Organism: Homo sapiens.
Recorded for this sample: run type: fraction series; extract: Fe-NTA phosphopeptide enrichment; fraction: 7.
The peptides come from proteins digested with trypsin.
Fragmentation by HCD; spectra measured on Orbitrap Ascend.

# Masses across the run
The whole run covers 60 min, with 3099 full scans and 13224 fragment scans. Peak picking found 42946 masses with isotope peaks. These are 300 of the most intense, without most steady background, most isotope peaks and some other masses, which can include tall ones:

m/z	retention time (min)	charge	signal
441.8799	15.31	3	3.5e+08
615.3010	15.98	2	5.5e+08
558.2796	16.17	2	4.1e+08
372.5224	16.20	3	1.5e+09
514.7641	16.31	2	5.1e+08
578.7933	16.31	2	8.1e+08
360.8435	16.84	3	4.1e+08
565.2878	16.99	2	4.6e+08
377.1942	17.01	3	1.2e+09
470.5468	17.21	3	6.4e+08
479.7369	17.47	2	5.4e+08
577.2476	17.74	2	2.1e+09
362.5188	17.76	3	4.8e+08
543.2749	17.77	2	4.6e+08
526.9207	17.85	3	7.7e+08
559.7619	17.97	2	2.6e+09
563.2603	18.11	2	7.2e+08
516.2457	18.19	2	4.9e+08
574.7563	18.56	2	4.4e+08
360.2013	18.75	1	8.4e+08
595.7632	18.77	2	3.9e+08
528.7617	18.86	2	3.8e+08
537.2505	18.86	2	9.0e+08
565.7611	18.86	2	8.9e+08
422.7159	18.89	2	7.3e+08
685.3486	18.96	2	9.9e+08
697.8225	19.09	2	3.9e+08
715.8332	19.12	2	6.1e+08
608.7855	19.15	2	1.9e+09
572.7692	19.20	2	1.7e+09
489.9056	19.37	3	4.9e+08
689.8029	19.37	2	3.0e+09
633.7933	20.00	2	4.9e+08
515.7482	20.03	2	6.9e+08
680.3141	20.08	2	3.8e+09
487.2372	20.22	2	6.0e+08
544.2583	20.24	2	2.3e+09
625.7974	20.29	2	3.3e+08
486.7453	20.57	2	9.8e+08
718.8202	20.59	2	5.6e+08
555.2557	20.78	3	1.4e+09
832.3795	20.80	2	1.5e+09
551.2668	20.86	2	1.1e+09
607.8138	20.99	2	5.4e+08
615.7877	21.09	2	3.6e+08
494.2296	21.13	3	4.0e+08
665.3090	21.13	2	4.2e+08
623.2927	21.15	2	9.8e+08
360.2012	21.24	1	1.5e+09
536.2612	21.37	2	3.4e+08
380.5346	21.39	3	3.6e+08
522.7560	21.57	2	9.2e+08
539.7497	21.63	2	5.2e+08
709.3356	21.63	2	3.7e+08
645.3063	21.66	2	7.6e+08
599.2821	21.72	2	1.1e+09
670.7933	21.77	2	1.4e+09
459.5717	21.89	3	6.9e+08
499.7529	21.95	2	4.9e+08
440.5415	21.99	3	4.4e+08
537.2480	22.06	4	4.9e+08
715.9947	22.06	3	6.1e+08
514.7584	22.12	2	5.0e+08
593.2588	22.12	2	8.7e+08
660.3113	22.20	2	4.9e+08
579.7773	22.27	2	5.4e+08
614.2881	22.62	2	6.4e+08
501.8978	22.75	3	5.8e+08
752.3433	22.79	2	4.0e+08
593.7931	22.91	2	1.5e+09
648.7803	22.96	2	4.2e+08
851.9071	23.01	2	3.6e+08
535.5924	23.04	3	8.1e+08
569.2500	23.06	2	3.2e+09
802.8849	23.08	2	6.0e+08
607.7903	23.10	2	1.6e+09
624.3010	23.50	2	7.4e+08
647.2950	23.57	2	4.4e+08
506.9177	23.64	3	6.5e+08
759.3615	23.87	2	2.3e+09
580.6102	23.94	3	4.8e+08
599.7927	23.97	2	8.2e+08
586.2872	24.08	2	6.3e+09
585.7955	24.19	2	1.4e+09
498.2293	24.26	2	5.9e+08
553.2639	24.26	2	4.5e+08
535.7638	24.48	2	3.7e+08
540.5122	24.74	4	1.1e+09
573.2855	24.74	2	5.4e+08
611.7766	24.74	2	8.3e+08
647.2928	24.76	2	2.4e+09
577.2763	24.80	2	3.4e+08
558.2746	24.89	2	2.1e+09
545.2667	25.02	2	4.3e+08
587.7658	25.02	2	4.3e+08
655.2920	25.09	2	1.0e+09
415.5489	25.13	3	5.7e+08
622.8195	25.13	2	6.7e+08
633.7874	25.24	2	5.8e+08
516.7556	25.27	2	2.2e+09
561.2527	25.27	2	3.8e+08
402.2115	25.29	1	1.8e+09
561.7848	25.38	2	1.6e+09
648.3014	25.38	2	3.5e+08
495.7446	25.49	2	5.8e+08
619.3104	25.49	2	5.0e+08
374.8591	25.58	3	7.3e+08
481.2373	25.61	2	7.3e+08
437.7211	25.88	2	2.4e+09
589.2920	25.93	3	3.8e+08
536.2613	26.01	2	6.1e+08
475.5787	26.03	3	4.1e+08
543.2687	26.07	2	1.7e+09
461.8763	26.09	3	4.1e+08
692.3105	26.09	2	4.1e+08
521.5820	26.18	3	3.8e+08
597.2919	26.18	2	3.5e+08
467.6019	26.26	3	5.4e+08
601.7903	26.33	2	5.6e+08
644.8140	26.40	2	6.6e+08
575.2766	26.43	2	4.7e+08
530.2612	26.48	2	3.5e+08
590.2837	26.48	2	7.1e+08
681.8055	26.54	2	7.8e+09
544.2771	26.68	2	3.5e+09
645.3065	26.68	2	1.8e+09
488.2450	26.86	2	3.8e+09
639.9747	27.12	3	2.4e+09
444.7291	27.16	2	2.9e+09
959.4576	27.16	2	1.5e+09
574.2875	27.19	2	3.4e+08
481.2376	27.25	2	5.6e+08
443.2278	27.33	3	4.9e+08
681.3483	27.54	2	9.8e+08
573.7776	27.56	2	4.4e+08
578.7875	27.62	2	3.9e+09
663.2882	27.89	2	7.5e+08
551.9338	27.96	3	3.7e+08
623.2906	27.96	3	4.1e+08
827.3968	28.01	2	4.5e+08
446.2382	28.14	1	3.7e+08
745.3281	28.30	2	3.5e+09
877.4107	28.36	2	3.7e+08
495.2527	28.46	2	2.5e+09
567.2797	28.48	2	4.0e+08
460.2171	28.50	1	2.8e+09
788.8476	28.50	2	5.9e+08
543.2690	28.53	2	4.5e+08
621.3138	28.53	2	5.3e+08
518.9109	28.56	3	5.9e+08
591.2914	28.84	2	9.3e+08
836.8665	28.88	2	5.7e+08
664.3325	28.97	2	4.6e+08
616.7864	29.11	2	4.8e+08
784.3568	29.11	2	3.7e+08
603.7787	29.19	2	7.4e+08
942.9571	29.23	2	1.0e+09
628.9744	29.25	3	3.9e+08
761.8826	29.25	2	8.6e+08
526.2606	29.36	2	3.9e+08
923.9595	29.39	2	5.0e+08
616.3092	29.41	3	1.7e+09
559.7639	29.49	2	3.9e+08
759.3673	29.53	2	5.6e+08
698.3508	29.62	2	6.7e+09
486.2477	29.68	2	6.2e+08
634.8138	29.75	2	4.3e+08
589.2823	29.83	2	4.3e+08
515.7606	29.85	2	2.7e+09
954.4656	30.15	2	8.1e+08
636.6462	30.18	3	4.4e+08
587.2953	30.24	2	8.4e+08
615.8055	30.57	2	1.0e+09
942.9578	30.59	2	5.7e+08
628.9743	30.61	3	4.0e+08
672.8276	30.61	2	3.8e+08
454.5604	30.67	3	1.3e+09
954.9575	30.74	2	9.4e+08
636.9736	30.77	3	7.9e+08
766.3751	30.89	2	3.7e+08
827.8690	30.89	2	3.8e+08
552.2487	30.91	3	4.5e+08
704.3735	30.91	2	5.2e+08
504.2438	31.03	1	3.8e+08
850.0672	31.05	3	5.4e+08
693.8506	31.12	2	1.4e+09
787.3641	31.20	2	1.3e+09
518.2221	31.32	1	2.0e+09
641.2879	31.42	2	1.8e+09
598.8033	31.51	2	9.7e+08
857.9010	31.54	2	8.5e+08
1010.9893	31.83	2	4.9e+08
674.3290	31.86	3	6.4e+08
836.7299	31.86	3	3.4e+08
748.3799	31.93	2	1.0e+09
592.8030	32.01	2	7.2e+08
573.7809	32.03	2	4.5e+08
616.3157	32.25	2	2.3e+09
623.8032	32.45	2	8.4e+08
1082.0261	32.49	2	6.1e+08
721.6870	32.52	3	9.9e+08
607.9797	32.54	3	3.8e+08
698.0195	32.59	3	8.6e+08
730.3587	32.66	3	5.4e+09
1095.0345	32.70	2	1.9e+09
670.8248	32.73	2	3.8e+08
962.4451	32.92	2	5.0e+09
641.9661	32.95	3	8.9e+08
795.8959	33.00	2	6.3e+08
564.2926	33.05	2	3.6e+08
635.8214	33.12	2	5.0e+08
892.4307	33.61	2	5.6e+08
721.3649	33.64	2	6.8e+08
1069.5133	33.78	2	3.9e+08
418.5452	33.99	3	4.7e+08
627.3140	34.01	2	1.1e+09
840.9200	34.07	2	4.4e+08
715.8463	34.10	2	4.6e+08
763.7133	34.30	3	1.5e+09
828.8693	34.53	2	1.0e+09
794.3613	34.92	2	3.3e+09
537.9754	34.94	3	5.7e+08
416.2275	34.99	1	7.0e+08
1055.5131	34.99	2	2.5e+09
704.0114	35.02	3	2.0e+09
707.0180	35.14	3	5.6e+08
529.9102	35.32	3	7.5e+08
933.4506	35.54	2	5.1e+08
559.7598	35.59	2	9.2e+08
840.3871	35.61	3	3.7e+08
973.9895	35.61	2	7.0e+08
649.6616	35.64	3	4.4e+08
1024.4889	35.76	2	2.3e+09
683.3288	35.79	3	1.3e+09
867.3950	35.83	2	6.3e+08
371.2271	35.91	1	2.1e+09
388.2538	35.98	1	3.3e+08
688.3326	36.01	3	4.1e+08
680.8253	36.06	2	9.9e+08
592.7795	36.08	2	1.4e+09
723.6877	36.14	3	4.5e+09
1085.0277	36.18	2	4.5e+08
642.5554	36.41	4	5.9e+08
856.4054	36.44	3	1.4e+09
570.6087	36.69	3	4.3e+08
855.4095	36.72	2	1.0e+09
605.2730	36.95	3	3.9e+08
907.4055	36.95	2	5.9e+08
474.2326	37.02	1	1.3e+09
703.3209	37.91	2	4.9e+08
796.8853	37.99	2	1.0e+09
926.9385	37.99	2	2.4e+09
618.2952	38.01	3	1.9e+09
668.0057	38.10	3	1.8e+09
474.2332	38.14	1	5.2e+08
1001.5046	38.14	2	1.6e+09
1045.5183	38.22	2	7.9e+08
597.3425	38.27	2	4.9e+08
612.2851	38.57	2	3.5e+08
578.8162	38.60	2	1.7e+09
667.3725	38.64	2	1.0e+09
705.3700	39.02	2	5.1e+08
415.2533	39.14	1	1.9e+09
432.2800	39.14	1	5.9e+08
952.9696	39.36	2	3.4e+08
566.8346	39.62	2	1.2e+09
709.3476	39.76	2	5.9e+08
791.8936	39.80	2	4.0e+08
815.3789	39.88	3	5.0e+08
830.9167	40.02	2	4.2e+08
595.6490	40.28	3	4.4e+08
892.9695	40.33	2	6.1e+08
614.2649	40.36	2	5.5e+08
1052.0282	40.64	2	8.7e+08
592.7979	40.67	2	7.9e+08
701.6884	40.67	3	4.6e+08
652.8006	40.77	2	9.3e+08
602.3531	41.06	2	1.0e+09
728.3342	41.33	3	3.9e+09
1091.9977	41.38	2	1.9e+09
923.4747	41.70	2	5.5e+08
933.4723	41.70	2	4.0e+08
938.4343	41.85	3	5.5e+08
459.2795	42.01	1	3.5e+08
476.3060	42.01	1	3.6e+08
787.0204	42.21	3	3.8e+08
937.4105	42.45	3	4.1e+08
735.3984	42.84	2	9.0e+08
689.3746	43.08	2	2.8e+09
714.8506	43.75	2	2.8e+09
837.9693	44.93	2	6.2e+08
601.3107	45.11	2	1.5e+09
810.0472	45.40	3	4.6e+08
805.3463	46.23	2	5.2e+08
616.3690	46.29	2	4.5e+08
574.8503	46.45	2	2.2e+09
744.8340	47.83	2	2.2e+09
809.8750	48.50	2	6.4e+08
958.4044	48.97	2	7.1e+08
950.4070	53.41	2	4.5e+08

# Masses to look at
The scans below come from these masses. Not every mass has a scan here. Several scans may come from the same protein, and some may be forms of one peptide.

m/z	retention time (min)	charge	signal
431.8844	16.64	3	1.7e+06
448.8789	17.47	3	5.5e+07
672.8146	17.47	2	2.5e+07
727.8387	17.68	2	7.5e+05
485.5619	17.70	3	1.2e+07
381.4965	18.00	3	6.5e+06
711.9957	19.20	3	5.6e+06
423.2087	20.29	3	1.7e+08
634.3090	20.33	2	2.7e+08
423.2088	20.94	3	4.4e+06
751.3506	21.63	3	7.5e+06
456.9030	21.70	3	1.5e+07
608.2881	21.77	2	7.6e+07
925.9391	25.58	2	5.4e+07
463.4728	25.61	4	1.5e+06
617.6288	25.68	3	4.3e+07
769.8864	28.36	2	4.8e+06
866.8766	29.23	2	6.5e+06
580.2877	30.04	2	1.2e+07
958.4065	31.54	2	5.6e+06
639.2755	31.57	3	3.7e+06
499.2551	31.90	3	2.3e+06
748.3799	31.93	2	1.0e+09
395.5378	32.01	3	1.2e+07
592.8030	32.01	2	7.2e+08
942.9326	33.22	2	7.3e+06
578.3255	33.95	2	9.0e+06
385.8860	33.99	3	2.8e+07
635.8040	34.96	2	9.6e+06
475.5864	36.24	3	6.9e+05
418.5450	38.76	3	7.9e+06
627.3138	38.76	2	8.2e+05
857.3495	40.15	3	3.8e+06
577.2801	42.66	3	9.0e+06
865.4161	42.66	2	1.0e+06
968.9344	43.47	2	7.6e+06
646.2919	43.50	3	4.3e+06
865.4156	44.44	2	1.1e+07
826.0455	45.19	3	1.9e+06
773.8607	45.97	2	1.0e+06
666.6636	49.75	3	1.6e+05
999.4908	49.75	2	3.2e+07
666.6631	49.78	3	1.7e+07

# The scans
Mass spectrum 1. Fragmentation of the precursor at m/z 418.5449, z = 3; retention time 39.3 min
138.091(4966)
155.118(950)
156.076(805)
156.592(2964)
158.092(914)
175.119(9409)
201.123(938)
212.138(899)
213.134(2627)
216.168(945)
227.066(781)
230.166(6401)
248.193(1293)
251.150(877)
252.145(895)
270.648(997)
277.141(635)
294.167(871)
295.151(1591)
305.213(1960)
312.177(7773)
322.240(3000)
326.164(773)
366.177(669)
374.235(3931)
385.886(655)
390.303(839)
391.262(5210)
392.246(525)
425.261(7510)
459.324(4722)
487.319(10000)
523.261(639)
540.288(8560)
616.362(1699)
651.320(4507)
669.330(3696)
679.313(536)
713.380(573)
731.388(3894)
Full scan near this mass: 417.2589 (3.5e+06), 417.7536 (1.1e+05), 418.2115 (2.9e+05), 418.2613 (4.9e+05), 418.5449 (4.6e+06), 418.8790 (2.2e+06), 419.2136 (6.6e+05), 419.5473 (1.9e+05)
Peaks accounted for:
mz,ion
175.119,y1
312.177,y2
156.592,y2^2
425.261,y3
213.134,y3^2
540.288,y4
270.648,y4^2
669.330,y5
158.092,y1-17
294.167,y2-18
295.151,y2-17
523.261,y4-17
651.320,y5-18
326.164,y5-18^2
487.319,b2-98
616.362,b3-98
731.388,b4-98
385.886,precursor-98^3
251.150,internal LH
366.177,internal DLH
305.213,cleaved tag
Ranked matches:
1. [+304.2071]-S[+79.9663]IEDLHR (high)
2. [+304.2071]-S[+79.9663]LEDIHR (very low)

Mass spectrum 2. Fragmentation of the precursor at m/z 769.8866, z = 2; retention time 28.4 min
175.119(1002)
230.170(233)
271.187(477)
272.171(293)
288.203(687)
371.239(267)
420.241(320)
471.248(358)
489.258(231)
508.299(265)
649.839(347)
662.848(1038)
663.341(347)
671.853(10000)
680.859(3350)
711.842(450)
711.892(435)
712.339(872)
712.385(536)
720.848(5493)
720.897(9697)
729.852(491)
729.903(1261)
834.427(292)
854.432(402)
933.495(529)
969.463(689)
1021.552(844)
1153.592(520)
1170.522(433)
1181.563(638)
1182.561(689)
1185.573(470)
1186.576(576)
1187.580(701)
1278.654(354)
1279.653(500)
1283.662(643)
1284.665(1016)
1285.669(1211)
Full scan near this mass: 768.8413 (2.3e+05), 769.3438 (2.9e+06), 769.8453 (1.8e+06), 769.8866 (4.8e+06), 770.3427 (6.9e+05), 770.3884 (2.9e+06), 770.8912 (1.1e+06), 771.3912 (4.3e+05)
Peaks accounted for:
mz,ion
175.119,y1
288.203,y2
420.241,b1
834.427,b5
933.495,b6
371.239,y3-98
508.299,y4-98
1021.552,y9-98
1153.592,b8-98
720.897,precursor-98^2
Ranked matches:
1. [+304.2071]-DANTQVHT[+79.9663]LR (very high)

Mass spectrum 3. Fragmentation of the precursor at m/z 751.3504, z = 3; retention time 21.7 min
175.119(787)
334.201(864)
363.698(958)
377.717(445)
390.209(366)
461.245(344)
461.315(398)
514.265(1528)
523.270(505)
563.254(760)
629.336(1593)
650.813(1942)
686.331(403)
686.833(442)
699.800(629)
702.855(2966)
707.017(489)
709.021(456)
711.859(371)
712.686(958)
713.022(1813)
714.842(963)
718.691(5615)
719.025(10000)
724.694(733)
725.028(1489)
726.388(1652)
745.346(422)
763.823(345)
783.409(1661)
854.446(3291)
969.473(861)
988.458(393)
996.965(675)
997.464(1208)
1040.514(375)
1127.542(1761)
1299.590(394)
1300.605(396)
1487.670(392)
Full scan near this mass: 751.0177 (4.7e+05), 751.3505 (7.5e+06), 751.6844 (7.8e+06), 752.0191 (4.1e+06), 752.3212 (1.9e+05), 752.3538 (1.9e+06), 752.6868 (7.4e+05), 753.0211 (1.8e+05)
Peaks accounted for:
mz,ion
175.119,y1
390.209,y4
461.245,y5
629.336,y7
726.388,y8
363.698,y8^2
783.409,y9
854.446,y10
969.473,y11
1040.514,y12
1127.542,y13
1299.590,y15
1487.670,y17
461.315,b1
563.254,b7^2
699.800,b10^2
763.823,b12^2
334.201,b3-98^2
377.717,b4-98^2
650.813,b10-98^2
686.331,b11-98^2
714.842,b12-98^2
718.691,precursor-98^3
745.346,precursor-18^3
686.833,b11-98^2 iso1
719.025,precursor-98^3 iso1
Ranked matches:
1. [+304.2071]-RHS[+79.9663]STGDSADAGPPAAGSAR (very high)

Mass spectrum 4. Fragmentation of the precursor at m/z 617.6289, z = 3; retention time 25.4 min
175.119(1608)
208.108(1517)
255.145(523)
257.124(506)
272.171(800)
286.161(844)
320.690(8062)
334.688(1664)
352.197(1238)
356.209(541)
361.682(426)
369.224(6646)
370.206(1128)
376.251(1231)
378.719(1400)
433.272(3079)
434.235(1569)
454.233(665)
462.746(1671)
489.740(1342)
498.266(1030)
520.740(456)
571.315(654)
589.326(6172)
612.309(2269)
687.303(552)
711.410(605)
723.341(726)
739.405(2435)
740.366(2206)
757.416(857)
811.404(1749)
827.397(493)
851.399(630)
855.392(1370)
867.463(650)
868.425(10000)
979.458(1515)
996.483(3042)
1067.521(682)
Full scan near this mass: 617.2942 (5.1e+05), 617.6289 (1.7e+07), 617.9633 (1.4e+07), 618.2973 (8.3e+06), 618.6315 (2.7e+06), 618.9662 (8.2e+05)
Peaks accounted for:
mz,ion
175.119,y1
272.171,y2
369.224,y3
498.266,y4
612.309,y5
740.366,y6
811.404,y7
868.425,y8
996.483,y9
1067.521,y10
376.251,b1
433.272,b2
687.303,b4
855.392,b6
255.145,y2-17
352.197,y3-17
723.341,y6-17
361.682,y6-18^2
851.399,y8-17
979.458,y9-17
489.740,y9-18^2
589.326,b4-98
757.416,b6-98
827.397,a6
257.124,internal AQG
Ranked matches:
1. [+304.2071]-AGSS[+79.9663]PAQGAQNEPPR (moderate)
2. [+304.2071]-AGS[+79.9663]SPAQGAQNEPPR (very low)

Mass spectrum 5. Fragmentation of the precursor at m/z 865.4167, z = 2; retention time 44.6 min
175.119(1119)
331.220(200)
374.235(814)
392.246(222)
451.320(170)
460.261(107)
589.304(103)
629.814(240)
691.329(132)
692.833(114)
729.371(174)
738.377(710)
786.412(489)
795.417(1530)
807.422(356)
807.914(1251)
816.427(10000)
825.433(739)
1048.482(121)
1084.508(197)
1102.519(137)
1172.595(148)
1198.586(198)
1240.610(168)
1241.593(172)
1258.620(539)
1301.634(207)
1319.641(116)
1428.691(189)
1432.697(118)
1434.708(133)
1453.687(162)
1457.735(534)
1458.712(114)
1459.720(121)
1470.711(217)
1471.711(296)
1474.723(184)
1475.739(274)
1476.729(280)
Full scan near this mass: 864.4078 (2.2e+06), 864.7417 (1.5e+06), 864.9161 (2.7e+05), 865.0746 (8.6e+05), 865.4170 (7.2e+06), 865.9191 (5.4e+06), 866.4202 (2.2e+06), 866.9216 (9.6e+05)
Peaks accounted for:
mz,ion
175.119,y1
331.220,y2
460.261,y3
589.304,y4
1048.482,y8
1258.620,y10
629.814,y10^2
1240.610,y10-18
1241.593,y10-17
1172.595,b8-98
1301.634,b9-98
1457.735,b10-98
729.371,b10-98^2
816.427,precursor-98^2
Ranked matches:
1. [+304.2071]-S[+79.9663]PLAQMEEERR (very high)

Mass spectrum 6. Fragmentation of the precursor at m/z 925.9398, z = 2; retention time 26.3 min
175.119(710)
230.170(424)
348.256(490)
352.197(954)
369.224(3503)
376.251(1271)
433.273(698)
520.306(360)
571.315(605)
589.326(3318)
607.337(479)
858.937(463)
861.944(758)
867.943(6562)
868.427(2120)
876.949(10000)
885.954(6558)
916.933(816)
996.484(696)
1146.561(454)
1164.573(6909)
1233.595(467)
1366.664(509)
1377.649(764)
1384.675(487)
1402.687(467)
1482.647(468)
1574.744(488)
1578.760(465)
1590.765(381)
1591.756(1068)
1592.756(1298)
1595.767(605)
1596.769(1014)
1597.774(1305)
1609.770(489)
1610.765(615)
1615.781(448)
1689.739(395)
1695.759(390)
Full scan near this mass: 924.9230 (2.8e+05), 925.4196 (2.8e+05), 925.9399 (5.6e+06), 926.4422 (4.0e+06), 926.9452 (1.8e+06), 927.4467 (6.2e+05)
Peaks accounted for:
mz,ion
175.119,y1
369.224,y3
868.427,y8
996.484,y9
1164.573,y11
376.251,b1
433.273,b2
520.306,b3
1482.647,b12
352.197,y3-17
1146.561,y11-18
1233.595,y12-98
1377.649,y14-98
589.326,b4-98
1384.675,b12-98
348.256,a1
876.949,precursor-98^2
916.933,precursor-18^2
Ranked matches:
1. [+304.2071]-AGSS[+79.9663]PAQGAQNEPPR (very high)

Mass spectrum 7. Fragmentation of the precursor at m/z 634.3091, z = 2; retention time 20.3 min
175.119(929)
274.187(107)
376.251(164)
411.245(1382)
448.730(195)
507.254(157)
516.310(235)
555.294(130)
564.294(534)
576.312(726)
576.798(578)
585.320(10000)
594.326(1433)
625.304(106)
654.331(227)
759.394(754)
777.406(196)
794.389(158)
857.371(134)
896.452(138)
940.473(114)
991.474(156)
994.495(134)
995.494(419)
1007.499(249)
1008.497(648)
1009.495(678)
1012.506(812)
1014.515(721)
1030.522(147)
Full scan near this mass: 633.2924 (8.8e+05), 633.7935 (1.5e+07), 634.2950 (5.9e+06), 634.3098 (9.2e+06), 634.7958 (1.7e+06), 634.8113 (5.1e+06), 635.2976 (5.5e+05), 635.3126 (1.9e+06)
Peaks accounted for:
mz,ion
175.119,y1
274.187,y2
411.245,y3
654.331,y5
376.251,b1
857.371,b5
794.389,y7-98
516.310,b3-98
759.394,b5-98
896.452,b6-98
448.730,b6-98^2
585.320,precursor-98^2
625.304,precursor-18^2
Ranked matches:
1. [+304.2071]-AAS[+79.9663]QDHVR (very high)

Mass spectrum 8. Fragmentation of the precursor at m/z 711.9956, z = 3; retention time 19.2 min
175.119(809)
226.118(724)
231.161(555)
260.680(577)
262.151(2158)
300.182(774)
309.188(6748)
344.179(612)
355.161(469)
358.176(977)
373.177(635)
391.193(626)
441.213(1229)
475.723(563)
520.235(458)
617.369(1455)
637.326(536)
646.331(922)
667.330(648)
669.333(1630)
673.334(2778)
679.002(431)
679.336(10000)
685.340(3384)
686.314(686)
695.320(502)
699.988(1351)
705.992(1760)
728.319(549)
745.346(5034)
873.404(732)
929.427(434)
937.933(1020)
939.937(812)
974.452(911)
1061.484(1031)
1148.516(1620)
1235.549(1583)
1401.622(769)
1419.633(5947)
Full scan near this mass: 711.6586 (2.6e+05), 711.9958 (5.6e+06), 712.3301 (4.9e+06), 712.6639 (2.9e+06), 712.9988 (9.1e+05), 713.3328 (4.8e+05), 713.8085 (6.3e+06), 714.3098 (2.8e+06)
Peaks accounted for:
mz,ion
175.119,y1
262.151,y2
391.193,y3
520.235,y4
745.346,y6
373.177,y6^2
873.404,y7
974.452,y8
1061.484,y9
1148.516,y10
1235.549,y11
1419.633,y13
231.161,b1^2
358.176,b3^2
695.320,b10^2
728.319,y6-17
1401.622,y13-18
617.369,b3-98
309.188,b3-98^2
441.213,b5-18^2
646.331,b10-98^2
686.314,b10-18^2
679.336,precursor-98^3
705.992,precursor-18^3
226.118,internal QP
355.161,internal PQE
Ranked matches:
1. [+304.2071]-RSS[+79.9663]PSSSSTQPQEESR (high)

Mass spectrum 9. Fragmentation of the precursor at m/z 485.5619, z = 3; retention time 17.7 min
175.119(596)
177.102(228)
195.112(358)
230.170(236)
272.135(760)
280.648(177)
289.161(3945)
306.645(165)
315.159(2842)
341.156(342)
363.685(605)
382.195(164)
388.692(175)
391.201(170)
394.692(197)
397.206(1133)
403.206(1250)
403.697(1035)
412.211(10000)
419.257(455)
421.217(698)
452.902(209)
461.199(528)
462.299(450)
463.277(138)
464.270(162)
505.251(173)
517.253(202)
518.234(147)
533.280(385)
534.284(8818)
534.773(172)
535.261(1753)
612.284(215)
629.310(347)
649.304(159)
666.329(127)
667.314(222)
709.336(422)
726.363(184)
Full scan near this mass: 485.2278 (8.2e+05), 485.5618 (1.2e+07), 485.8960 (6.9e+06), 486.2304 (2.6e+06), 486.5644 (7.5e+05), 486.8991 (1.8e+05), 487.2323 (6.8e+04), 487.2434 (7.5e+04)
Peaks accounted for:
mz,ion
175.119,y1
289.161,y2
280.648,y4^2
461.199,y7^2
419.257,b1
534.284,b2
272.135,y2-17
629.310,y5-98
315.159,y5-98^2
726.363,y6-98
363.685,y6-98^2
412.211,y7-98^2
517.253,b2-17
534.773,b7-98^2
452.902,precursor-98^3
195.112,internal PP
Ranked matches:
1. [+304.2071]-NDPPS[+79.9663]RDNR (very high)

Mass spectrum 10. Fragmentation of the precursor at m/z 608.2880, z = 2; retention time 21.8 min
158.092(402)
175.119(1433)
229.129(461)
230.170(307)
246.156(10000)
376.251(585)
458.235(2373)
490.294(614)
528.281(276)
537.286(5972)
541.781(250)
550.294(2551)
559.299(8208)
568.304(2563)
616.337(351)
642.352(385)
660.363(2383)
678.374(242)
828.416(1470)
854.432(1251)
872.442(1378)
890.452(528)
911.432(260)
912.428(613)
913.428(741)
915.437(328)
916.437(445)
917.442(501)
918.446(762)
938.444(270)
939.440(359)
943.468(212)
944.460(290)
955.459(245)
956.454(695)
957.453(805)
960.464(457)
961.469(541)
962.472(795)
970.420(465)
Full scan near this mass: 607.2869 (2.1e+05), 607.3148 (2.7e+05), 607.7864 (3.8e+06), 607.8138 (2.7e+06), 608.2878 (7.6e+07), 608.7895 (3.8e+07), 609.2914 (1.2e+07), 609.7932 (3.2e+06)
Peaks accounted for:
mz,ion
175.119,y1
246.156,y2
458.235,y4
376.251,b1
490.294,b2
970.420,b6
158.092,y1-17
229.129,y2-17
660.363,b4-98
872.442,b6-98
559.299,precursor-98^2
Ranked matches:
1. [+304.2071]-ANTS[+79.9663]PDAR (high)
2. [+304.2071]-ANT[+79.9663]SPDAR (very low)

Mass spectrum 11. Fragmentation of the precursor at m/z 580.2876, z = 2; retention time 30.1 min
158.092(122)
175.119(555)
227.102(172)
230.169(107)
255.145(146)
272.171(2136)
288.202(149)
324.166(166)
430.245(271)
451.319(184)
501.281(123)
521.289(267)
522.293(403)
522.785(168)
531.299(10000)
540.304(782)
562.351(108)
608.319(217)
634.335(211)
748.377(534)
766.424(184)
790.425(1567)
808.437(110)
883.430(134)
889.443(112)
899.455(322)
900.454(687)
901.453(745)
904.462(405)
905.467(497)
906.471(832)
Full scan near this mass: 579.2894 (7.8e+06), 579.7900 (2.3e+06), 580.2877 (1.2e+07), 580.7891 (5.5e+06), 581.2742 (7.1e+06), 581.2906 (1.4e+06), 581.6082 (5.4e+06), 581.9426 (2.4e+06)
Peaks accounted for:
mz,ion
175.119,y1
272.171,y2
521.289,b2
608.319,b3
158.092,y1-17
255.145,y2-17
790.425,b5-98
531.299,precursor-98^2
Ranked matches:
1. [+304.2071]-SESLS[+79.9663]PR (low)

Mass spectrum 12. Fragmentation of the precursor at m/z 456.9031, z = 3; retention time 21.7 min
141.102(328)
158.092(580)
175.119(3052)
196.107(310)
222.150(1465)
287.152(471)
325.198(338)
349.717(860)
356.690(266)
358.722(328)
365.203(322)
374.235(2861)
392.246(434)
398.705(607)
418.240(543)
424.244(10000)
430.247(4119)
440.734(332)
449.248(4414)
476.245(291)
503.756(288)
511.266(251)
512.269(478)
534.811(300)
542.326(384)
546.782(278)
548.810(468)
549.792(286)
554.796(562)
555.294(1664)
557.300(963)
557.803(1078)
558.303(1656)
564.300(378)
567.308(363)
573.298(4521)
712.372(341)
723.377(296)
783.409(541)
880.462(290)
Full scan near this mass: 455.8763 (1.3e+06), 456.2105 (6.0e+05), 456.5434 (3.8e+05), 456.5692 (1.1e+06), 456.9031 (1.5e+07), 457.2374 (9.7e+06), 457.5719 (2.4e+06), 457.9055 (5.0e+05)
Peaks accounted for:
mz,ion
175.119,y1
476.245,y4
573.298,y5
287.152,y5^2
365.203,y6^2
449.248,y8^2
398.705,b4^2
158.092,y1-17
712.372,y6-17
356.690,y6-17^2
783.409,y7-17
880.462,y8-17
440.734,y8-17^2
542.326,b3-98
349.717,b4-98^2
548.810,b8-98^2
424.244,precursor-98^3
325.198,internal PAR
Ranked matches:
1. [+304.2071]-S[+79.9663]PARPATER (very high)

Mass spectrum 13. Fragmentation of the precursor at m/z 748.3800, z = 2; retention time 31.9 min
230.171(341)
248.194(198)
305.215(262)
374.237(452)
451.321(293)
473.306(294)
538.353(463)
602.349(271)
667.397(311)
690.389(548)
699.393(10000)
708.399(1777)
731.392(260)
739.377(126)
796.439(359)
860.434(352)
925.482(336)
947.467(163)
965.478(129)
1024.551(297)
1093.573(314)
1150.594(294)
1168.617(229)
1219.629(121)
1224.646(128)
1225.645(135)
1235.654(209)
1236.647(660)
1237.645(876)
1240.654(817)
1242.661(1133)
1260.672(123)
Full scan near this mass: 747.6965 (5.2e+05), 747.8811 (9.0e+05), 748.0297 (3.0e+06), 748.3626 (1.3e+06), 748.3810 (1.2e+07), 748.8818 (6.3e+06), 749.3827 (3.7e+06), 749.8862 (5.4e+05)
Peaks accounted for:
mz,ion
451.321,y1
538.353,y2
667.397,y3
796.439,y4
925.482,y5
1024.551,y6
473.306,b2-98
602.349,b3-98
731.392,b4-98
860.434,b5-98
947.467,b6-98
699.393,precursor-98^2
739.377,precursor-18^2
305.215,cleaved tag
Ranked matches:
1. [+304.2071]-S[+79.9663]VEEESK[+304.2071] (very high)

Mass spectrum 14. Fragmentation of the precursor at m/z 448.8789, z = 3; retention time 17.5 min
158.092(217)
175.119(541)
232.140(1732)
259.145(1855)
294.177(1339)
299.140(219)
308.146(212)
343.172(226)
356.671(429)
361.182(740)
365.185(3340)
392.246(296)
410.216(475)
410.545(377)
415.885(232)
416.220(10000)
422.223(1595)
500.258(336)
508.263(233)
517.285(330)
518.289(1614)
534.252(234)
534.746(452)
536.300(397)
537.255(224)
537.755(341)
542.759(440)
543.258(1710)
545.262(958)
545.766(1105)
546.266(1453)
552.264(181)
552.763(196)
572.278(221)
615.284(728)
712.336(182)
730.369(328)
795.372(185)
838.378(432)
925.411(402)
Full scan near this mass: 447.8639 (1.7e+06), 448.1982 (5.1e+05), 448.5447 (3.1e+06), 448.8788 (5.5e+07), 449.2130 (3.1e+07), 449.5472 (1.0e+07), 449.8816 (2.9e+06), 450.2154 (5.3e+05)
Peaks accounted for:
mz,ion
175.119,y1
232.140,y2
361.182,y3
517.285,y4
259.145,y4^2
365.185,y6^2
392.246,b1
158.092,y1-17
343.172,y3-18
500.258,y4-17
615.284,y5-17
308.146,y5-17^2
712.336,y6-17
356.671,y6-17^2
518.289,b3-98
730.369,b5-98
508.263,b7-98^2
416.220,precursor-98^3
Ranked matches:
1. [+304.2071]-SGS[+79.9663]PDREGR (very high)

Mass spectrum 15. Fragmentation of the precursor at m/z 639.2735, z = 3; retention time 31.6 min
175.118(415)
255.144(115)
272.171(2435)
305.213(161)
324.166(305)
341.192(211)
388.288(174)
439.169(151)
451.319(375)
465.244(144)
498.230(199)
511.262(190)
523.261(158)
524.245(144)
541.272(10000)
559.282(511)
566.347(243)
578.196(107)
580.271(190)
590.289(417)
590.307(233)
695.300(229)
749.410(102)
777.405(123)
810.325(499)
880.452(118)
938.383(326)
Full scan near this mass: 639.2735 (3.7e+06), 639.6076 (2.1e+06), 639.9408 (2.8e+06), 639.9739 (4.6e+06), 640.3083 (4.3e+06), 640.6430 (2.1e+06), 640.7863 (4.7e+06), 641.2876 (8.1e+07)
Peaks accounted for:
mz,ion
451.319,y1
566.347,y2
465.244,b1
580.271,b2
695.300,b3
810.325,b4
938.383,b5
749.410,y4-98
880.452,y5-98
305.213,cleaved tag
Ranked matches:
1. [+304.2071]-C[+57.0215]DDDQMS[+79.9663]NDK[+304.2071] (high)

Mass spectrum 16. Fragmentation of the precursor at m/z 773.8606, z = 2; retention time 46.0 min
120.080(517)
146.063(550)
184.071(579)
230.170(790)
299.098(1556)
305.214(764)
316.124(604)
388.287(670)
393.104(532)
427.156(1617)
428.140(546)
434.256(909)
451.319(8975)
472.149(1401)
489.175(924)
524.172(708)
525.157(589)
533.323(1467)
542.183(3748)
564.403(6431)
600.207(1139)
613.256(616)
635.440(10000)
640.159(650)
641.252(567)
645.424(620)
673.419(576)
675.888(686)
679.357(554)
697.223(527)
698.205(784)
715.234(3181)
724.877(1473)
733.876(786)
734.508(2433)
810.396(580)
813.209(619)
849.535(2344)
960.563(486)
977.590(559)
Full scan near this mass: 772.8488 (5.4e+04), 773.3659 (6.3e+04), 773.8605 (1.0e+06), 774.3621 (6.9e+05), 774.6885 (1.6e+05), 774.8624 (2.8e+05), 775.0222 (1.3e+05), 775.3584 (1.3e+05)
Peaks accounted for:
mz,ion
451.319,y1
564.403,y2
635.440,y3
734.508,y4
849.535,y5
977.590,y6
813.209,b6
960.563,y6-17
472.149,b4-98
600.207,b5-98
715.234,b6-98
146.063,a1
724.877,precursor-98^2
305.214,cleaved tag
Ranked matches:
1. [+42.0106]-MNS[+79.9663]DQDVALK[+304.2071] (very high)

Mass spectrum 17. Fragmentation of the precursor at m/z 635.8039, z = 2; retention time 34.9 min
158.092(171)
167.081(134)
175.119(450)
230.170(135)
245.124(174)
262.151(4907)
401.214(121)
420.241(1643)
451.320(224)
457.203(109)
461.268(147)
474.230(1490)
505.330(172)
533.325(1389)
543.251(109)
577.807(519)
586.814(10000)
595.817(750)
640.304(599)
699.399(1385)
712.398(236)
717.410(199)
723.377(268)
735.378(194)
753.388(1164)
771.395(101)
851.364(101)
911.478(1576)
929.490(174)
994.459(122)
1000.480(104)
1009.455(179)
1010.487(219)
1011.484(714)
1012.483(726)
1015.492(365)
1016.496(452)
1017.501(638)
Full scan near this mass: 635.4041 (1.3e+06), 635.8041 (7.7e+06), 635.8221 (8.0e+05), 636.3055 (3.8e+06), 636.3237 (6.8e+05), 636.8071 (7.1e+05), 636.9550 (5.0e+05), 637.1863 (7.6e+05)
Peaks accounted for:
mz,ion
175.119,y1
262.151,y2
474.230,y4
851.364,y7
420.241,b1
533.325,b2
1009.455,b6
158.092,y1-17
245.124,y2-17
457.203,y4-17
543.251,y5-98
640.304,y6-98
753.388,y7-98
699.399,b4-98
911.478,b6-98
505.330,a2
586.814,precursor-98^2
Ranked matches:
1. [+304.2071]-DLPS[+79.9663]PDSR (very high)

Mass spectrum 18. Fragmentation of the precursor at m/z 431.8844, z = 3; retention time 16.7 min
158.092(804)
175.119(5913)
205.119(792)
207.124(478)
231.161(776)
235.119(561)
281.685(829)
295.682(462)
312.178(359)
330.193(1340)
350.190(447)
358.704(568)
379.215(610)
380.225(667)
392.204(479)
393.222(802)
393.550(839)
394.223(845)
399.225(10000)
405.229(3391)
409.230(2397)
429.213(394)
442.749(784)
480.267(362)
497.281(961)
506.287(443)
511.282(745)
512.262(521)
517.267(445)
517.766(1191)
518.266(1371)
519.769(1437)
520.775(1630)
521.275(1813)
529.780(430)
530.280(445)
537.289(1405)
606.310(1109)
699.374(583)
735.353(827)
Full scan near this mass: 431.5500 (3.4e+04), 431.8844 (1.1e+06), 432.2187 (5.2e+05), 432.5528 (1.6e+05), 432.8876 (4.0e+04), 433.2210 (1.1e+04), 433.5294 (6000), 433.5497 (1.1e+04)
Peaks accounted for:
mz,ion
175.119,y1
312.178,y2
409.230,y3
205.119,y3^2
480.267,y4
537.289,y5
231.161,b1^2
295.682,b2^2
158.092,y1-17
392.204,y3-17
606.310,y6-98
735.353,y7-98
330.193,b3-98^2
358.704,b4-98^2
394.223,b5-98^2
442.749,b6-98^2
511.282,b7-98^2
399.225,precursor-98^3
207.124,internal PH-28
235.119,internal PH
Ranked matches:
1. [+304.2071]-RES[+79.9663]GAPHR (very high)

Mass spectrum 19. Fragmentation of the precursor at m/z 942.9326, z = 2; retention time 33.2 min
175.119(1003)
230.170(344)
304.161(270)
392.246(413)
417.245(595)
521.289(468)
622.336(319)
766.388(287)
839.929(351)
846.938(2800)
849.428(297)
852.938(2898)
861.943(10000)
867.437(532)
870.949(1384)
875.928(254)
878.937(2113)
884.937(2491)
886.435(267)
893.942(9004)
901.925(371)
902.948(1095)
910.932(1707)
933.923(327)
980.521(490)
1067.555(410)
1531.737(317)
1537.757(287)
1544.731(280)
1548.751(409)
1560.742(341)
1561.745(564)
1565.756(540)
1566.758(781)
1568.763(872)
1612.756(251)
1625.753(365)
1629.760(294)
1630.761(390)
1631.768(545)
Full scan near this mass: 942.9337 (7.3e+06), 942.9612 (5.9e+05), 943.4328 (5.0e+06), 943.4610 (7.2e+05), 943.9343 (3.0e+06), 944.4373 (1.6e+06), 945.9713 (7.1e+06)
Peaks accounted for:
mz,ion
175.119,y1
304.161,y2
417.245,y3
392.246,b1
521.289,b2
622.336,b3
766.388,b5
867.437,b6
980.521,b7
1067.555,b8
849.428,b6-18
1612.756,b13-98
893.942,precursor-98^2
910.932,precursor-64^2
933.923,precursor-18^2
Ranked matches:
1. [+304.2071]-SETGSTISM[+15.9949]SS[+79.9663]LER (low)
2. [+304.2071]-SETGSTISM[+15.9949]S[+79.9663]SLER (low)

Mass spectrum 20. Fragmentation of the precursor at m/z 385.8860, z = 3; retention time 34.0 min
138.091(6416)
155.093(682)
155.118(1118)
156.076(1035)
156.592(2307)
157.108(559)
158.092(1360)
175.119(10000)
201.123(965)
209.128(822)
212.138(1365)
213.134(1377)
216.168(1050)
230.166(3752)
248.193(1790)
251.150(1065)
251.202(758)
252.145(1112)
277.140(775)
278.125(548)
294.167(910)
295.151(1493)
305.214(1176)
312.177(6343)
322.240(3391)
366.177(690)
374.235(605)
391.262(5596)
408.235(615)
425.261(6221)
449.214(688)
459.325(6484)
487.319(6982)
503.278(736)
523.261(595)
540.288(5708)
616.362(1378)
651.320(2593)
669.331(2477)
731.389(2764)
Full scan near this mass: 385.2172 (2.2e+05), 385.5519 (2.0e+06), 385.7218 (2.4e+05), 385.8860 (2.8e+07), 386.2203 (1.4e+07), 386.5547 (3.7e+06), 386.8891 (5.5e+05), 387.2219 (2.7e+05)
Peaks accounted for:
mz,ion
175.119,y1
312.177,y2
156.592,y2^2
425.261,y3
213.134,y3^2
540.288,y4
669.331,y5
374.235,b1
487.319,b2
616.362,b3
731.389,b4
157.108,y1-18
158.092,y1-17
294.167,y2-18
295.151,y2-17
408.235,y3-17
523.261,y4-17
651.320,y5-18
459.325,a2
251.150,internal LH
366.177,internal DLH
305.214,cleaved tag
Ranked matches:
1. [+304.2071]-S[-18.0106]IEDLHR (low)
2. [+304.2071]-S[-18.0106]LEDIHR (low)

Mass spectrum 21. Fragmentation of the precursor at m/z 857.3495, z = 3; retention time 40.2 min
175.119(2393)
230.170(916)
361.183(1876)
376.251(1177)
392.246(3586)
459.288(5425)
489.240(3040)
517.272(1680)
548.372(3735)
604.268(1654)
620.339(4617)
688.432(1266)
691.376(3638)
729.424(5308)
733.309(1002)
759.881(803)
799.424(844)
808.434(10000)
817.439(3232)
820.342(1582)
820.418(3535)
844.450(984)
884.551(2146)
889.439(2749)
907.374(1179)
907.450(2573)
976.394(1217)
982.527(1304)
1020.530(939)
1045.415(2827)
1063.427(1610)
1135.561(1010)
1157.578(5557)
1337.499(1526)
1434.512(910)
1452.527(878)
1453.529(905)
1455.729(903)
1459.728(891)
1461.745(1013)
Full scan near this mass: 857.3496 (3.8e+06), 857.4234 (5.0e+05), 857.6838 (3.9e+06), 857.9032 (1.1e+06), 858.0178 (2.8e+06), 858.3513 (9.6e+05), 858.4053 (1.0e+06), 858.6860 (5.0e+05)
Peaks accounted for:
mz,ion
175.119,y1
361.183,y3
489.240,y4
604.268,y5
733.309,y6
820.342,y7
907.374,y8
392.246,b1
620.339,b3
691.376,b4
820.418,b5
907.450,b6
1020.530,b7
1135.561,b8
976.394,y9-98
1063.427,y10-98
1337.499,y13-98
1452.527,y14-98
889.439,b6-18
1453.529,y14-98 iso1
Ranked matches:
1. [+304.2071]-SPMAESLDGGC[+57.0215]SS[+79.9663]SSEDQGER (moderate)
2. [+304.2071]-SPMAESLDGGC[+57.0215]S[+79.9663]SSSEDQGER (very low)
3. [+304.2071]-SPMAESLDGGC[+57.0215]SSS[+79.9663]SEDQGER (very low)

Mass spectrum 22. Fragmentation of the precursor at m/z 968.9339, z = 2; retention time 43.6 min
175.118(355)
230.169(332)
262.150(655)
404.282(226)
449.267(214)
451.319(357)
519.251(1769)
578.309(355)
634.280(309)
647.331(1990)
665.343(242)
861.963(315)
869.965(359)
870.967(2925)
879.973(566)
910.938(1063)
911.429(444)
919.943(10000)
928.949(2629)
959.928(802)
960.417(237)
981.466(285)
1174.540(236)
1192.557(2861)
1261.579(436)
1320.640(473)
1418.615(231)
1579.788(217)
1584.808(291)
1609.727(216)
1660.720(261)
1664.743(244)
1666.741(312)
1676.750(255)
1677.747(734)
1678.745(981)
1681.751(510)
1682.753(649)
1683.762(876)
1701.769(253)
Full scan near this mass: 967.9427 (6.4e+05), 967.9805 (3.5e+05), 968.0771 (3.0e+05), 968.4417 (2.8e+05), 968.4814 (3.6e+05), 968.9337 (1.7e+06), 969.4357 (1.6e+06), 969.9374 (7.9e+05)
Peaks accounted for:
mz,ion
175.118,y1
262.150,y2
519.251,y4
634.280,y5
981.466,y8
1192.557,y10
449.267,b2
578.309,b3
1418.615,b10
1174.540,y10-18
1261.579,y11-98
647.331,b4-98
1320.640,b10-98
919.943,precursor-98^2
959.928,precursor-18^2
960.417,precursor-17^2
Ranked matches:
1. [+304.2071]-GSES[+79.9663]PNSFLDQESR (very high)

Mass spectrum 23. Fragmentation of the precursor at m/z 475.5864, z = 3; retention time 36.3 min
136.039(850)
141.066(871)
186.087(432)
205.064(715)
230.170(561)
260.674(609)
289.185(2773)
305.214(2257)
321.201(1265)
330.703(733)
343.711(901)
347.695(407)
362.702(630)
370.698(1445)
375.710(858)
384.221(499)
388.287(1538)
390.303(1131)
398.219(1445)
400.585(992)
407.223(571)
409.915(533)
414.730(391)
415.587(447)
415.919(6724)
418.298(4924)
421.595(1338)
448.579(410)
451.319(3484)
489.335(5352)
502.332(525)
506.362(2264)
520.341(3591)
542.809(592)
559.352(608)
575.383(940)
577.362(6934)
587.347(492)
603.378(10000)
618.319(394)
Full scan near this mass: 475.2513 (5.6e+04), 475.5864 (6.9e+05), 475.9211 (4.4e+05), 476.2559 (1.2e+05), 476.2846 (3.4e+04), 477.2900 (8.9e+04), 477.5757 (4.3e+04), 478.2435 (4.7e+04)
Peaks accounted for:
mz,ion
451.319,y1
618.319,y2
418.298,b1
489.335,b2
603.378,b3
520.341,y2-98
260.674,y2-98^2
577.362,y3-98
289.185,y3-98^2
362.702,y4-98^2
390.303,a1
575.383,a3
186.087,internal AN
205.064,internal M[+15.9949]G
305.214,cleaved tag
Ranked matches:
1. [+304.2071]-LANM[+15.9949]GS[+79.9663]K[+304.2071] (very high)

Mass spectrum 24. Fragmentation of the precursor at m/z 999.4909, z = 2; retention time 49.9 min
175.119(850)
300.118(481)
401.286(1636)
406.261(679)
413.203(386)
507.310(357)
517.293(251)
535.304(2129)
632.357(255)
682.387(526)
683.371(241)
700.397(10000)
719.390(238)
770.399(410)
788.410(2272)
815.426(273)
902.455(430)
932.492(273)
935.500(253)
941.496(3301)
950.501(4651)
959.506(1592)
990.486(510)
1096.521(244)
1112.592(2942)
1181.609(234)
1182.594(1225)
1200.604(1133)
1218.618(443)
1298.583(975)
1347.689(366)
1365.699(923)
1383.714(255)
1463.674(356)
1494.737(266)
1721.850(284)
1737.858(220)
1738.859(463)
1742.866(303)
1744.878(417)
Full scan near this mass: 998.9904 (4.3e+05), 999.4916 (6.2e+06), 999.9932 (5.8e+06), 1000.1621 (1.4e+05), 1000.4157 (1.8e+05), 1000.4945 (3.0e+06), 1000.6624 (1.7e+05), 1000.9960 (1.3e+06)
Peaks accounted for:
mz,ion
175.119,y1
401.286,y3
700.397,y6
815.426,y7
902.455,y8
1112.592,y10
1463.674,y13
406.261,b1
535.304,b2
632.357,b3
719.390,b4
1096.521,b7
1298.583,b9
682.387,y6-18
683.371,y6-17
1181.609,y11-98
1365.699,y13-98
1494.737,y14-98
517.293,b2-18
788.410,b5-98
1200.604,b9-98
507.310,a2
950.501,precursor-98^2
990.486,precursor-18^2
300.118,internal SDP
413.203,internal PLSD
Ranked matches:
1. [+304.2071]-TEPSS[+79.9663]PLSDPSDIIR (very high)

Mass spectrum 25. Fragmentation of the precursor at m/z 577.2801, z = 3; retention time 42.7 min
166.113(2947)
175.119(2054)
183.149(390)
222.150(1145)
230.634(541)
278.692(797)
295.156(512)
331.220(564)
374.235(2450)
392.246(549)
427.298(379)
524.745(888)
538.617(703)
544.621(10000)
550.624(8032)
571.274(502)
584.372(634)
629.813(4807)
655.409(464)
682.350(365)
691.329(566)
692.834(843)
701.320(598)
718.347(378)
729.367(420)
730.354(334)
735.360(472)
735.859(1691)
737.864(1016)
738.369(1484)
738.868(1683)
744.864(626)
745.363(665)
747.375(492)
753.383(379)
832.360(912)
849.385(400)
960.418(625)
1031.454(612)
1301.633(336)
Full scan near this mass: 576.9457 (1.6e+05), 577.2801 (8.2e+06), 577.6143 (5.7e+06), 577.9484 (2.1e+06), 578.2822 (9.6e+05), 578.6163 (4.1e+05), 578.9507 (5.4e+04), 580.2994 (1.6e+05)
The same neutral mass as scan 5, in a different charge state, but 2 min earlier. Recurring here: scan 5's y1, y2 and y10^2.
Peaks accounted for:
mz,ion
175.119,y1
331.220,y2
166.113,y2^2
230.634,y3^2
295.156,y4^2
718.347,y5
849.385,y6
524.745,y8^2
629.813,y10^2
682.350,b3
753.383,b4
701.320,y5-17
832.360,y6-17
960.418,y7-17
1031.454,y8-17
584.372,b3-98
655.409,b4-98
1301.633,b9-98
729.367,b10-98^2
544.621,precursor-98^3
571.274,precursor-18^3
Ranked matches:
1. [+304.2071]-S[+79.9663]PLAQMEEERR (very high)

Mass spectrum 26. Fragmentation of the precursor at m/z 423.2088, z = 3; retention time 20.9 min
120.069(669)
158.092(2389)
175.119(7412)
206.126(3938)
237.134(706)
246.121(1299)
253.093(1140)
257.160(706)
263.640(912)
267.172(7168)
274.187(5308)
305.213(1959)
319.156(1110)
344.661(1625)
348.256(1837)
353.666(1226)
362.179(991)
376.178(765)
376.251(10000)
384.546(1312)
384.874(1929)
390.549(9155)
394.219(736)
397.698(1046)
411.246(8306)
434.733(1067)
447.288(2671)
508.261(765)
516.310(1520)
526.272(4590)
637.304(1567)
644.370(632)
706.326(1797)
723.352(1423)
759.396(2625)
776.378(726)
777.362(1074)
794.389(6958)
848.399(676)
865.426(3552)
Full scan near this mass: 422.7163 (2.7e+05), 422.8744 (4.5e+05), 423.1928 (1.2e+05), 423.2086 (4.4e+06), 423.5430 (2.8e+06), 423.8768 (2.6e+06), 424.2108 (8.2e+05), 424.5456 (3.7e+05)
The same neutral mass as scan 7, in a different charge state. The peaks in common include scan 7's b1, y1, y2 and y3.
Peaks accounted for:
mz,ion
175.119,y1
274.187,y2
411.246,y3
206.126,y3^2
526.272,y4
263.640,y4^2
376.251,b1
447.288,b2
158.092,y1-17
257.160,y2-17
394.219,y3-17
508.261,y4-18
637.304,y5-17
319.156,y5-17^2
723.352,y6-98
362.179,y6-98^2
794.389,y7-98
397.698,y7-98^2
516.310,b3-98
644.370,b4-98
759.396,b5-98
348.256,a1
390.549,precursor-98^3
237.134,internal HV
253.093,internal DH
305.213,cleaved tag
Ranked matches:
1. [+304.2071]-AAS[+79.9663]QDHVR (very high)

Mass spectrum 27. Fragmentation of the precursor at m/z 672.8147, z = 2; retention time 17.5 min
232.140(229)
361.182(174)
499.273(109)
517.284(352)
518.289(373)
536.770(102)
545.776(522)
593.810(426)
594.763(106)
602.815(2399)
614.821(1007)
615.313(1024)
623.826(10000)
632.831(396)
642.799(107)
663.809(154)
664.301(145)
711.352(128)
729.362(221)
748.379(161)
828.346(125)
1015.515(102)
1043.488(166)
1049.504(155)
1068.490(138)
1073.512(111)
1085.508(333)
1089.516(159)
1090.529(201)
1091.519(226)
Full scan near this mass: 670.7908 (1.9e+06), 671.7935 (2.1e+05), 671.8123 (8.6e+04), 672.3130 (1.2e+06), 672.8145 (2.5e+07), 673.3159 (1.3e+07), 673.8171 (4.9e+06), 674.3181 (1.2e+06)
The same neutral mass as scan 14, at another charge and at about the same time. The peaks in common include that scan's y2, y3 and y4.
Peaks accounted for:
mz,ion
232.140,y2
361.182,y3
517.284,y4
729.362,y6
828.346,b5
499.273,y4-18
711.352,y6-18
518.289,b3-98
1015.515,b7-98
536.770,b8-98^2
623.826,precursor-98^2
663.809,precursor-18^2
664.301,precursor-17^2
Ranked matches:
1. [+304.2071]-SGS[+79.9663]PDREGR (moderate)
2. [+304.2071]-S[+79.9663]GSPDREGR (very low)

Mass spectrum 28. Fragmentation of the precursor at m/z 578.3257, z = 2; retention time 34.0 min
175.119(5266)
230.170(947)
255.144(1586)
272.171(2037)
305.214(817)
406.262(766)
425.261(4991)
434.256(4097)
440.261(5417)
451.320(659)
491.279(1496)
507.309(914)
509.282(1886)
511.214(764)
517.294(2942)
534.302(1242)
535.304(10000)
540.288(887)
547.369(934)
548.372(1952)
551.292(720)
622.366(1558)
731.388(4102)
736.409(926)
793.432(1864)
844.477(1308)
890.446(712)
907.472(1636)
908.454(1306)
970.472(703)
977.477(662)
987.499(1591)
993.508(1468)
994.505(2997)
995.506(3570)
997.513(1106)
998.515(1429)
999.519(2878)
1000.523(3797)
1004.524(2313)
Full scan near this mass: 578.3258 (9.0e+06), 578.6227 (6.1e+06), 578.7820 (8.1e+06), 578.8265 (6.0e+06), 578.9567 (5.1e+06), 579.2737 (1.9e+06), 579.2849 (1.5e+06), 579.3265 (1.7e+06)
Compared with scan 1, this peptide measures about 97.98 Da lighter. The peaks in common include that scan's y1, y3 and y4.
Peaks accounted for:
mz,ion
175.119,y1
425.261,y3
540.288,y4
731.388,b4
844.477,b5
305.214,cleaved tag
Ranked matches:
1. [+304.2071]-S[-18.0106]IEDLHR (moderate)
2. [+304.2071]-SIE[-18.0106]DLHR (very low)
3. [+304.2071]-SLE[-18.0106]DIHR (very low)

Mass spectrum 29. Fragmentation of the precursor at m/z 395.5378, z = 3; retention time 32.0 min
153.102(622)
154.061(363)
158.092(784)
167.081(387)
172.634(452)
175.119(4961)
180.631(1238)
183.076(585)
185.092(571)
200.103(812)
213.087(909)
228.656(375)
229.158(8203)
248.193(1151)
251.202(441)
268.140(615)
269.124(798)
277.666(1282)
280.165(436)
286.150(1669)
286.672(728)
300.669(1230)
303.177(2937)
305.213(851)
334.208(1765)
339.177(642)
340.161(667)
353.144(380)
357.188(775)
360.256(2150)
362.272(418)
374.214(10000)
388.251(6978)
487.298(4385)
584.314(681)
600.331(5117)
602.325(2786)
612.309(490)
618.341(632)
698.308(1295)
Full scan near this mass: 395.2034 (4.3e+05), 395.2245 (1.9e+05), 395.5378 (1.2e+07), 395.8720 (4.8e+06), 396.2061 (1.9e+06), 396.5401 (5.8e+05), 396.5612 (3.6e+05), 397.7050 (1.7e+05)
Peaks accounted for:
mz,ion
175.119,y1
303.177,y2
374.214,y3
487.298,y4
602.325,y5
698.308,b3
158.092,y1-17
286.150,y2-17
357.188,y3-17
584.314,y5-18
600.331,b3-98
185.092,internal PD-28
200.103,internal AQ
213.087,internal PD
305.213,cleaved tag
Ranked matches:
1. [+304.2071]-T[+79.9663]PDIAQR (very high)

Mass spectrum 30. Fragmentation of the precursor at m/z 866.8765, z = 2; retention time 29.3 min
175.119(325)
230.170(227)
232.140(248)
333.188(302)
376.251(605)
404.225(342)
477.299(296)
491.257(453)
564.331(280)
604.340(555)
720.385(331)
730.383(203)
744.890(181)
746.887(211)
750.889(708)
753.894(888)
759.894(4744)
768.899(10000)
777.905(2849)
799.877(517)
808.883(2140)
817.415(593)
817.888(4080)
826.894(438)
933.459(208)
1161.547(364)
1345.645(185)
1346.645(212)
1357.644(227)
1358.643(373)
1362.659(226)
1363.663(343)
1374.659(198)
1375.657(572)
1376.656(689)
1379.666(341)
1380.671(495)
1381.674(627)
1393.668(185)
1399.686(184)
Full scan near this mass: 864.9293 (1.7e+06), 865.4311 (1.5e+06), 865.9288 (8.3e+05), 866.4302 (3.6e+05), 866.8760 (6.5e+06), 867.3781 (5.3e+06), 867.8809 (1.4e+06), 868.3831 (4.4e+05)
Peaks accounted for:
mz,ion
175.119,y1
232.140,y2
333.188,y3
404.225,y4
491.257,y5
604.340,y6
376.251,b1
477.299,b2
564.331,b3
730.383,y8-98
817.415,y9-98
720.385,b5-98
817.888,precursor-98^2
Ranked matches:
1. [+304.2071]-ATSS[+79.9663]SSGS[+79.9663]LSATGR (very low)
2. [+304.2071]-ATSSS[+79.9663]SGS[+79.9663]LSATGR (very low)
3. [+304.2071]-ATSSS[+79.9663]S[+79.9663]GSLSATGR (very low)
4. [+304.2071]-ATSS[+79.9663]SS[+79.9663]GSLSATGR (very low)

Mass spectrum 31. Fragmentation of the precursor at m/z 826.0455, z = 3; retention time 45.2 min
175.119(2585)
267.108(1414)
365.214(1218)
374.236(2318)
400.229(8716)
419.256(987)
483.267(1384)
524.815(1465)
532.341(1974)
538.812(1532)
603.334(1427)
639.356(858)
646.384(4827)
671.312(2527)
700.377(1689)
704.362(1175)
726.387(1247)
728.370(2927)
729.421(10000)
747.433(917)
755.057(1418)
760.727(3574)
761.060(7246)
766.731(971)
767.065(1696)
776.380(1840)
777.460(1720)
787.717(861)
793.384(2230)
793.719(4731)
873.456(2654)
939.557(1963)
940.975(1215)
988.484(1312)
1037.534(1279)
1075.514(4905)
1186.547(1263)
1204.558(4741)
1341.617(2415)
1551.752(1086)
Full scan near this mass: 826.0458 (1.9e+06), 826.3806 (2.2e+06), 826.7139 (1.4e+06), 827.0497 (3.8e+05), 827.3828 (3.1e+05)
Peaks accounted for:
mz,ion
175.119,y1
400.229,y3
419.256,b2
532.341,b3
646.384,b4
1037.534,b7
483.267,y4-98
639.356,y6-98
726.387,y7-98
873.456,y8-98
988.484,y9-98
1075.514,y10-98
1204.558,y11-98
1341.617,y12-98
671.312,y12-98^2
1551.752,y14-98
776.380,y14-98^2
729.421,b5-98
939.557,b7-98
538.812,b8-98^2
603.334,b9-98^2
704.362,b11-98^2
793.384,precursor-98^3
267.108,internal HE
793.719,precursor-98^3 iso1
Ranked matches:
1. [+304.2071]-GGLNT[+79.9663]PLHESDFSGVT[+79.9663]PQR (very high)

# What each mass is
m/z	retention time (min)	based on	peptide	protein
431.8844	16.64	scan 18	[+304.2071]-RES[+79.9663]GAPHR	USP6NL
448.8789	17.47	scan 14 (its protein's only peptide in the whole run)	[+304.2071]-SGS[+79.9663]PDREGR	ARHGEF37 (rests on one peptide)
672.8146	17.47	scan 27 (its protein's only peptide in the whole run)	[+304.2071]-SGS[+79.9663]PDREGR (site uncertain)	ARHGEF37 (rests on one peptide)
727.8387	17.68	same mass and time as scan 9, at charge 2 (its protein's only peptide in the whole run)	[+304.2071]-NDPPS[+79.9663]RDNR	KIF2A (rests on one peptide)
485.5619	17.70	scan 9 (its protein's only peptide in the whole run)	[+304.2071]-NDPPS[+79.9663]RDNR	KIF2A (rests on one peptide)
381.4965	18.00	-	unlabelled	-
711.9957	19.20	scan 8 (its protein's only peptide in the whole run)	[+304.2071]-RSS[+79.9663]PSSSSTQPQEESR	MINDY4 (rests on one peptide)
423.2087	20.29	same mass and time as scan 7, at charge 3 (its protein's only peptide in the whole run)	[+304.2071]-AAS[+79.9663]QDHVR	NOSIP (rests on one peptide)
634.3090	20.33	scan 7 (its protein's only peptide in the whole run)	[+304.2071]-AAS[+79.9663]QDHVR	NOSIP (rests on one peptide)
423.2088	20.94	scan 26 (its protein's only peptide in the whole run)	[+304.2071]-AAS[+79.9663]QDHVR	NOSIP (rests on one peptide)
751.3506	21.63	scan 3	[+304.2071]-RHS[+79.9663]STGDSADAGPPAAGSAR	CRACD
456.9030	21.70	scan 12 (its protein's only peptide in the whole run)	[+304.2071]-S[+79.9663]PARPATER	JPH2 (rests on one peptide)
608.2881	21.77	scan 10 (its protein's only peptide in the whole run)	[+304.2071]-ANTS[+79.9663]PDAR (site uncertain)	ETAA1 (rests on one peptide)
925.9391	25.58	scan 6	[+304.2071]-AGSS[+79.9663]PAQGAQNEPPR	TCF20
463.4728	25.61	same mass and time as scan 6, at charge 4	[+304.2071]-AGSS[+79.9663]PAQGAQNEPPR	TCF20
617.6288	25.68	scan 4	[+304.2071]-AGSS[+79.9663]PAQGAQNEPPR (site uncertain)	TCF20
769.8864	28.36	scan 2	[+304.2071]-DANTQVHT[+79.9663]LR	FMNL2
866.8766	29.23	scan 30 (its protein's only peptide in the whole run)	[+304.2071]-ATSS[+79.9663]SSGS[+79.9663]LSATGR (site uncertain)	LMNB2 (rests on one peptide)
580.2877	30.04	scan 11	[+304.2071]-SESLS[+79.9663]PR (only a guess)	SCAF11, if the peptide is right
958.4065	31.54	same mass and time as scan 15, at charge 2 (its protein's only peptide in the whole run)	[+304.2071]-C[+57.0215]DDDQMS[+79.9663]NDK[+304.2071]	ARNT (rests on one peptide)
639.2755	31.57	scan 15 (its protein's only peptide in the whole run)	[+304.2071]-C[+57.0215]DDDQMS[+79.9663]NDK[+304.2071]	ARNT (rests on one peptide)
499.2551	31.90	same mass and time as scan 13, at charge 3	[+304.2071]-S[+79.9663]VEEESK[+304.2071]	USP6NL
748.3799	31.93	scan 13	[+304.2071]-S[+79.9663]VEEESK[+304.2071]	USP6NL
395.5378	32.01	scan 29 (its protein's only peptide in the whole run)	[+304.2071]-T[+79.9663]PDIAQR	STK39 (rests on one peptide)
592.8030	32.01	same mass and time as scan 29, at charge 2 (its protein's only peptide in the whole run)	[+304.2071]-T[+79.9663]PDIAQR	STK39 (rests on one peptide)
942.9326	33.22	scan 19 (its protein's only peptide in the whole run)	[+304.2071]-SETGSTISM[+15.9949]SS[+79.9663]LER (site uncertain)	ADGRB3 (rests on one peptide)
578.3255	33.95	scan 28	[+304.2071]-S[-18.0106]IEDLHR (site uncertain)	FMNL2 (or a close relative)
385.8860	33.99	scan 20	[+304.2071]-S[-18.0106]IEDLHR (I or L uncertain)	FMNL2 (or a close relative)
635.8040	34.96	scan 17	[+304.2071]-DLPS[+79.9663]PDSR	TCF20
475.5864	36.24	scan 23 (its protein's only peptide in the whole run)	[+304.2071]-LANM[+15.9949]GS[+79.9663]K[+304.2071]	FRMD4A (rests on one peptide)
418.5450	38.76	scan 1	[+304.2071]-S[+79.9663]IEDLHR	FMNL2 (or a close relative)
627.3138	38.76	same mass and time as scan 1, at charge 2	[+304.2071]-S[+79.9663]IEDLHR	FMNL2 (or a close relative)
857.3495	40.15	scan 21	[+304.2071]-SPMAESLDGGC[+57.0215]SS[+79.9663]SSEDQGER (site uncertain)	TCF20
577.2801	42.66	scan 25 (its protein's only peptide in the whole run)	[+304.2071]-S[+79.9663]PLAQMEEERR	SEPTIN7 (rests on one peptide)
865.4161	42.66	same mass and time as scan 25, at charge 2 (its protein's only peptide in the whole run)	[+304.2071]-S[+79.9663]PLAQMEEERR	SEPTIN7 (rests on one peptide)
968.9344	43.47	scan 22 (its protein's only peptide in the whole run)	[+304.2071]-GSES[+79.9663]PNSFLDQESR	CNK3/IPCEF1 (or a close relative) (rests on one peptide)
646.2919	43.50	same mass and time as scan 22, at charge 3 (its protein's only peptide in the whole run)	[+304.2071]-GSES[+79.9663]PNSFLDQESR	CNK3/IPCEF1 (or a close relative) (rests on one peptide)
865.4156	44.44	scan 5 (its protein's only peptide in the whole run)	[+304.2071]-S[+79.9663]PLAQMEEERR	SEPTIN7 (rests on one peptide)
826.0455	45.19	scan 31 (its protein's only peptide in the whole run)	[+304.2071]-GGLNT[+79.9663]PLHESDFSGVT[+79.9663]PQR	CDC5L (rests on one peptide)
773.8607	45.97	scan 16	[+42.0106]-MNS[+79.9663]DQDVALK[+304.2071]	USP6NL
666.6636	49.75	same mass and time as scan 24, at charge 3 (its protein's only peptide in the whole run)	[+304.2071]-TEPSS[+79.9663]PLSDPSDIIR	ZBTB21 (rests on one peptide)
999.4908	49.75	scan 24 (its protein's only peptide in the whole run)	[+304.2071]-TEPSS[+79.9663]PLSDPSDIIR	ZBTB21 (rests on one peptide)
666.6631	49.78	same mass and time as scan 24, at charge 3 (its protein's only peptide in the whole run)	[+304.2071]-TEPSS[+79.9663]PLSDPSDIIR	ZBTB21 (rests on one peptide)

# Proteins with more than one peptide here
- Scans 1, 2, 20 and 28: 2 peptides of Formin-like protein 2 (FMNL2, Q96PY5). These scans cover residues 171-177 and 443-452 of its 1086 residues. 1 of the peptides could also come from a close relative.
- Scans 4, 6, 17 and 21: 3 peptides of Transcription factor 20 (TCF20, Q9UGU0). These scans cover residues 513-533, 556-570 and 1319-1326 of its 1960 residues.
- Scans 13, 16 and 18: 3 peptides of USP6 N-terminal-like protein (USP6NL, Q92738). These scans cover residues 1-10, 403-410 and 435-441 of its 828 residues.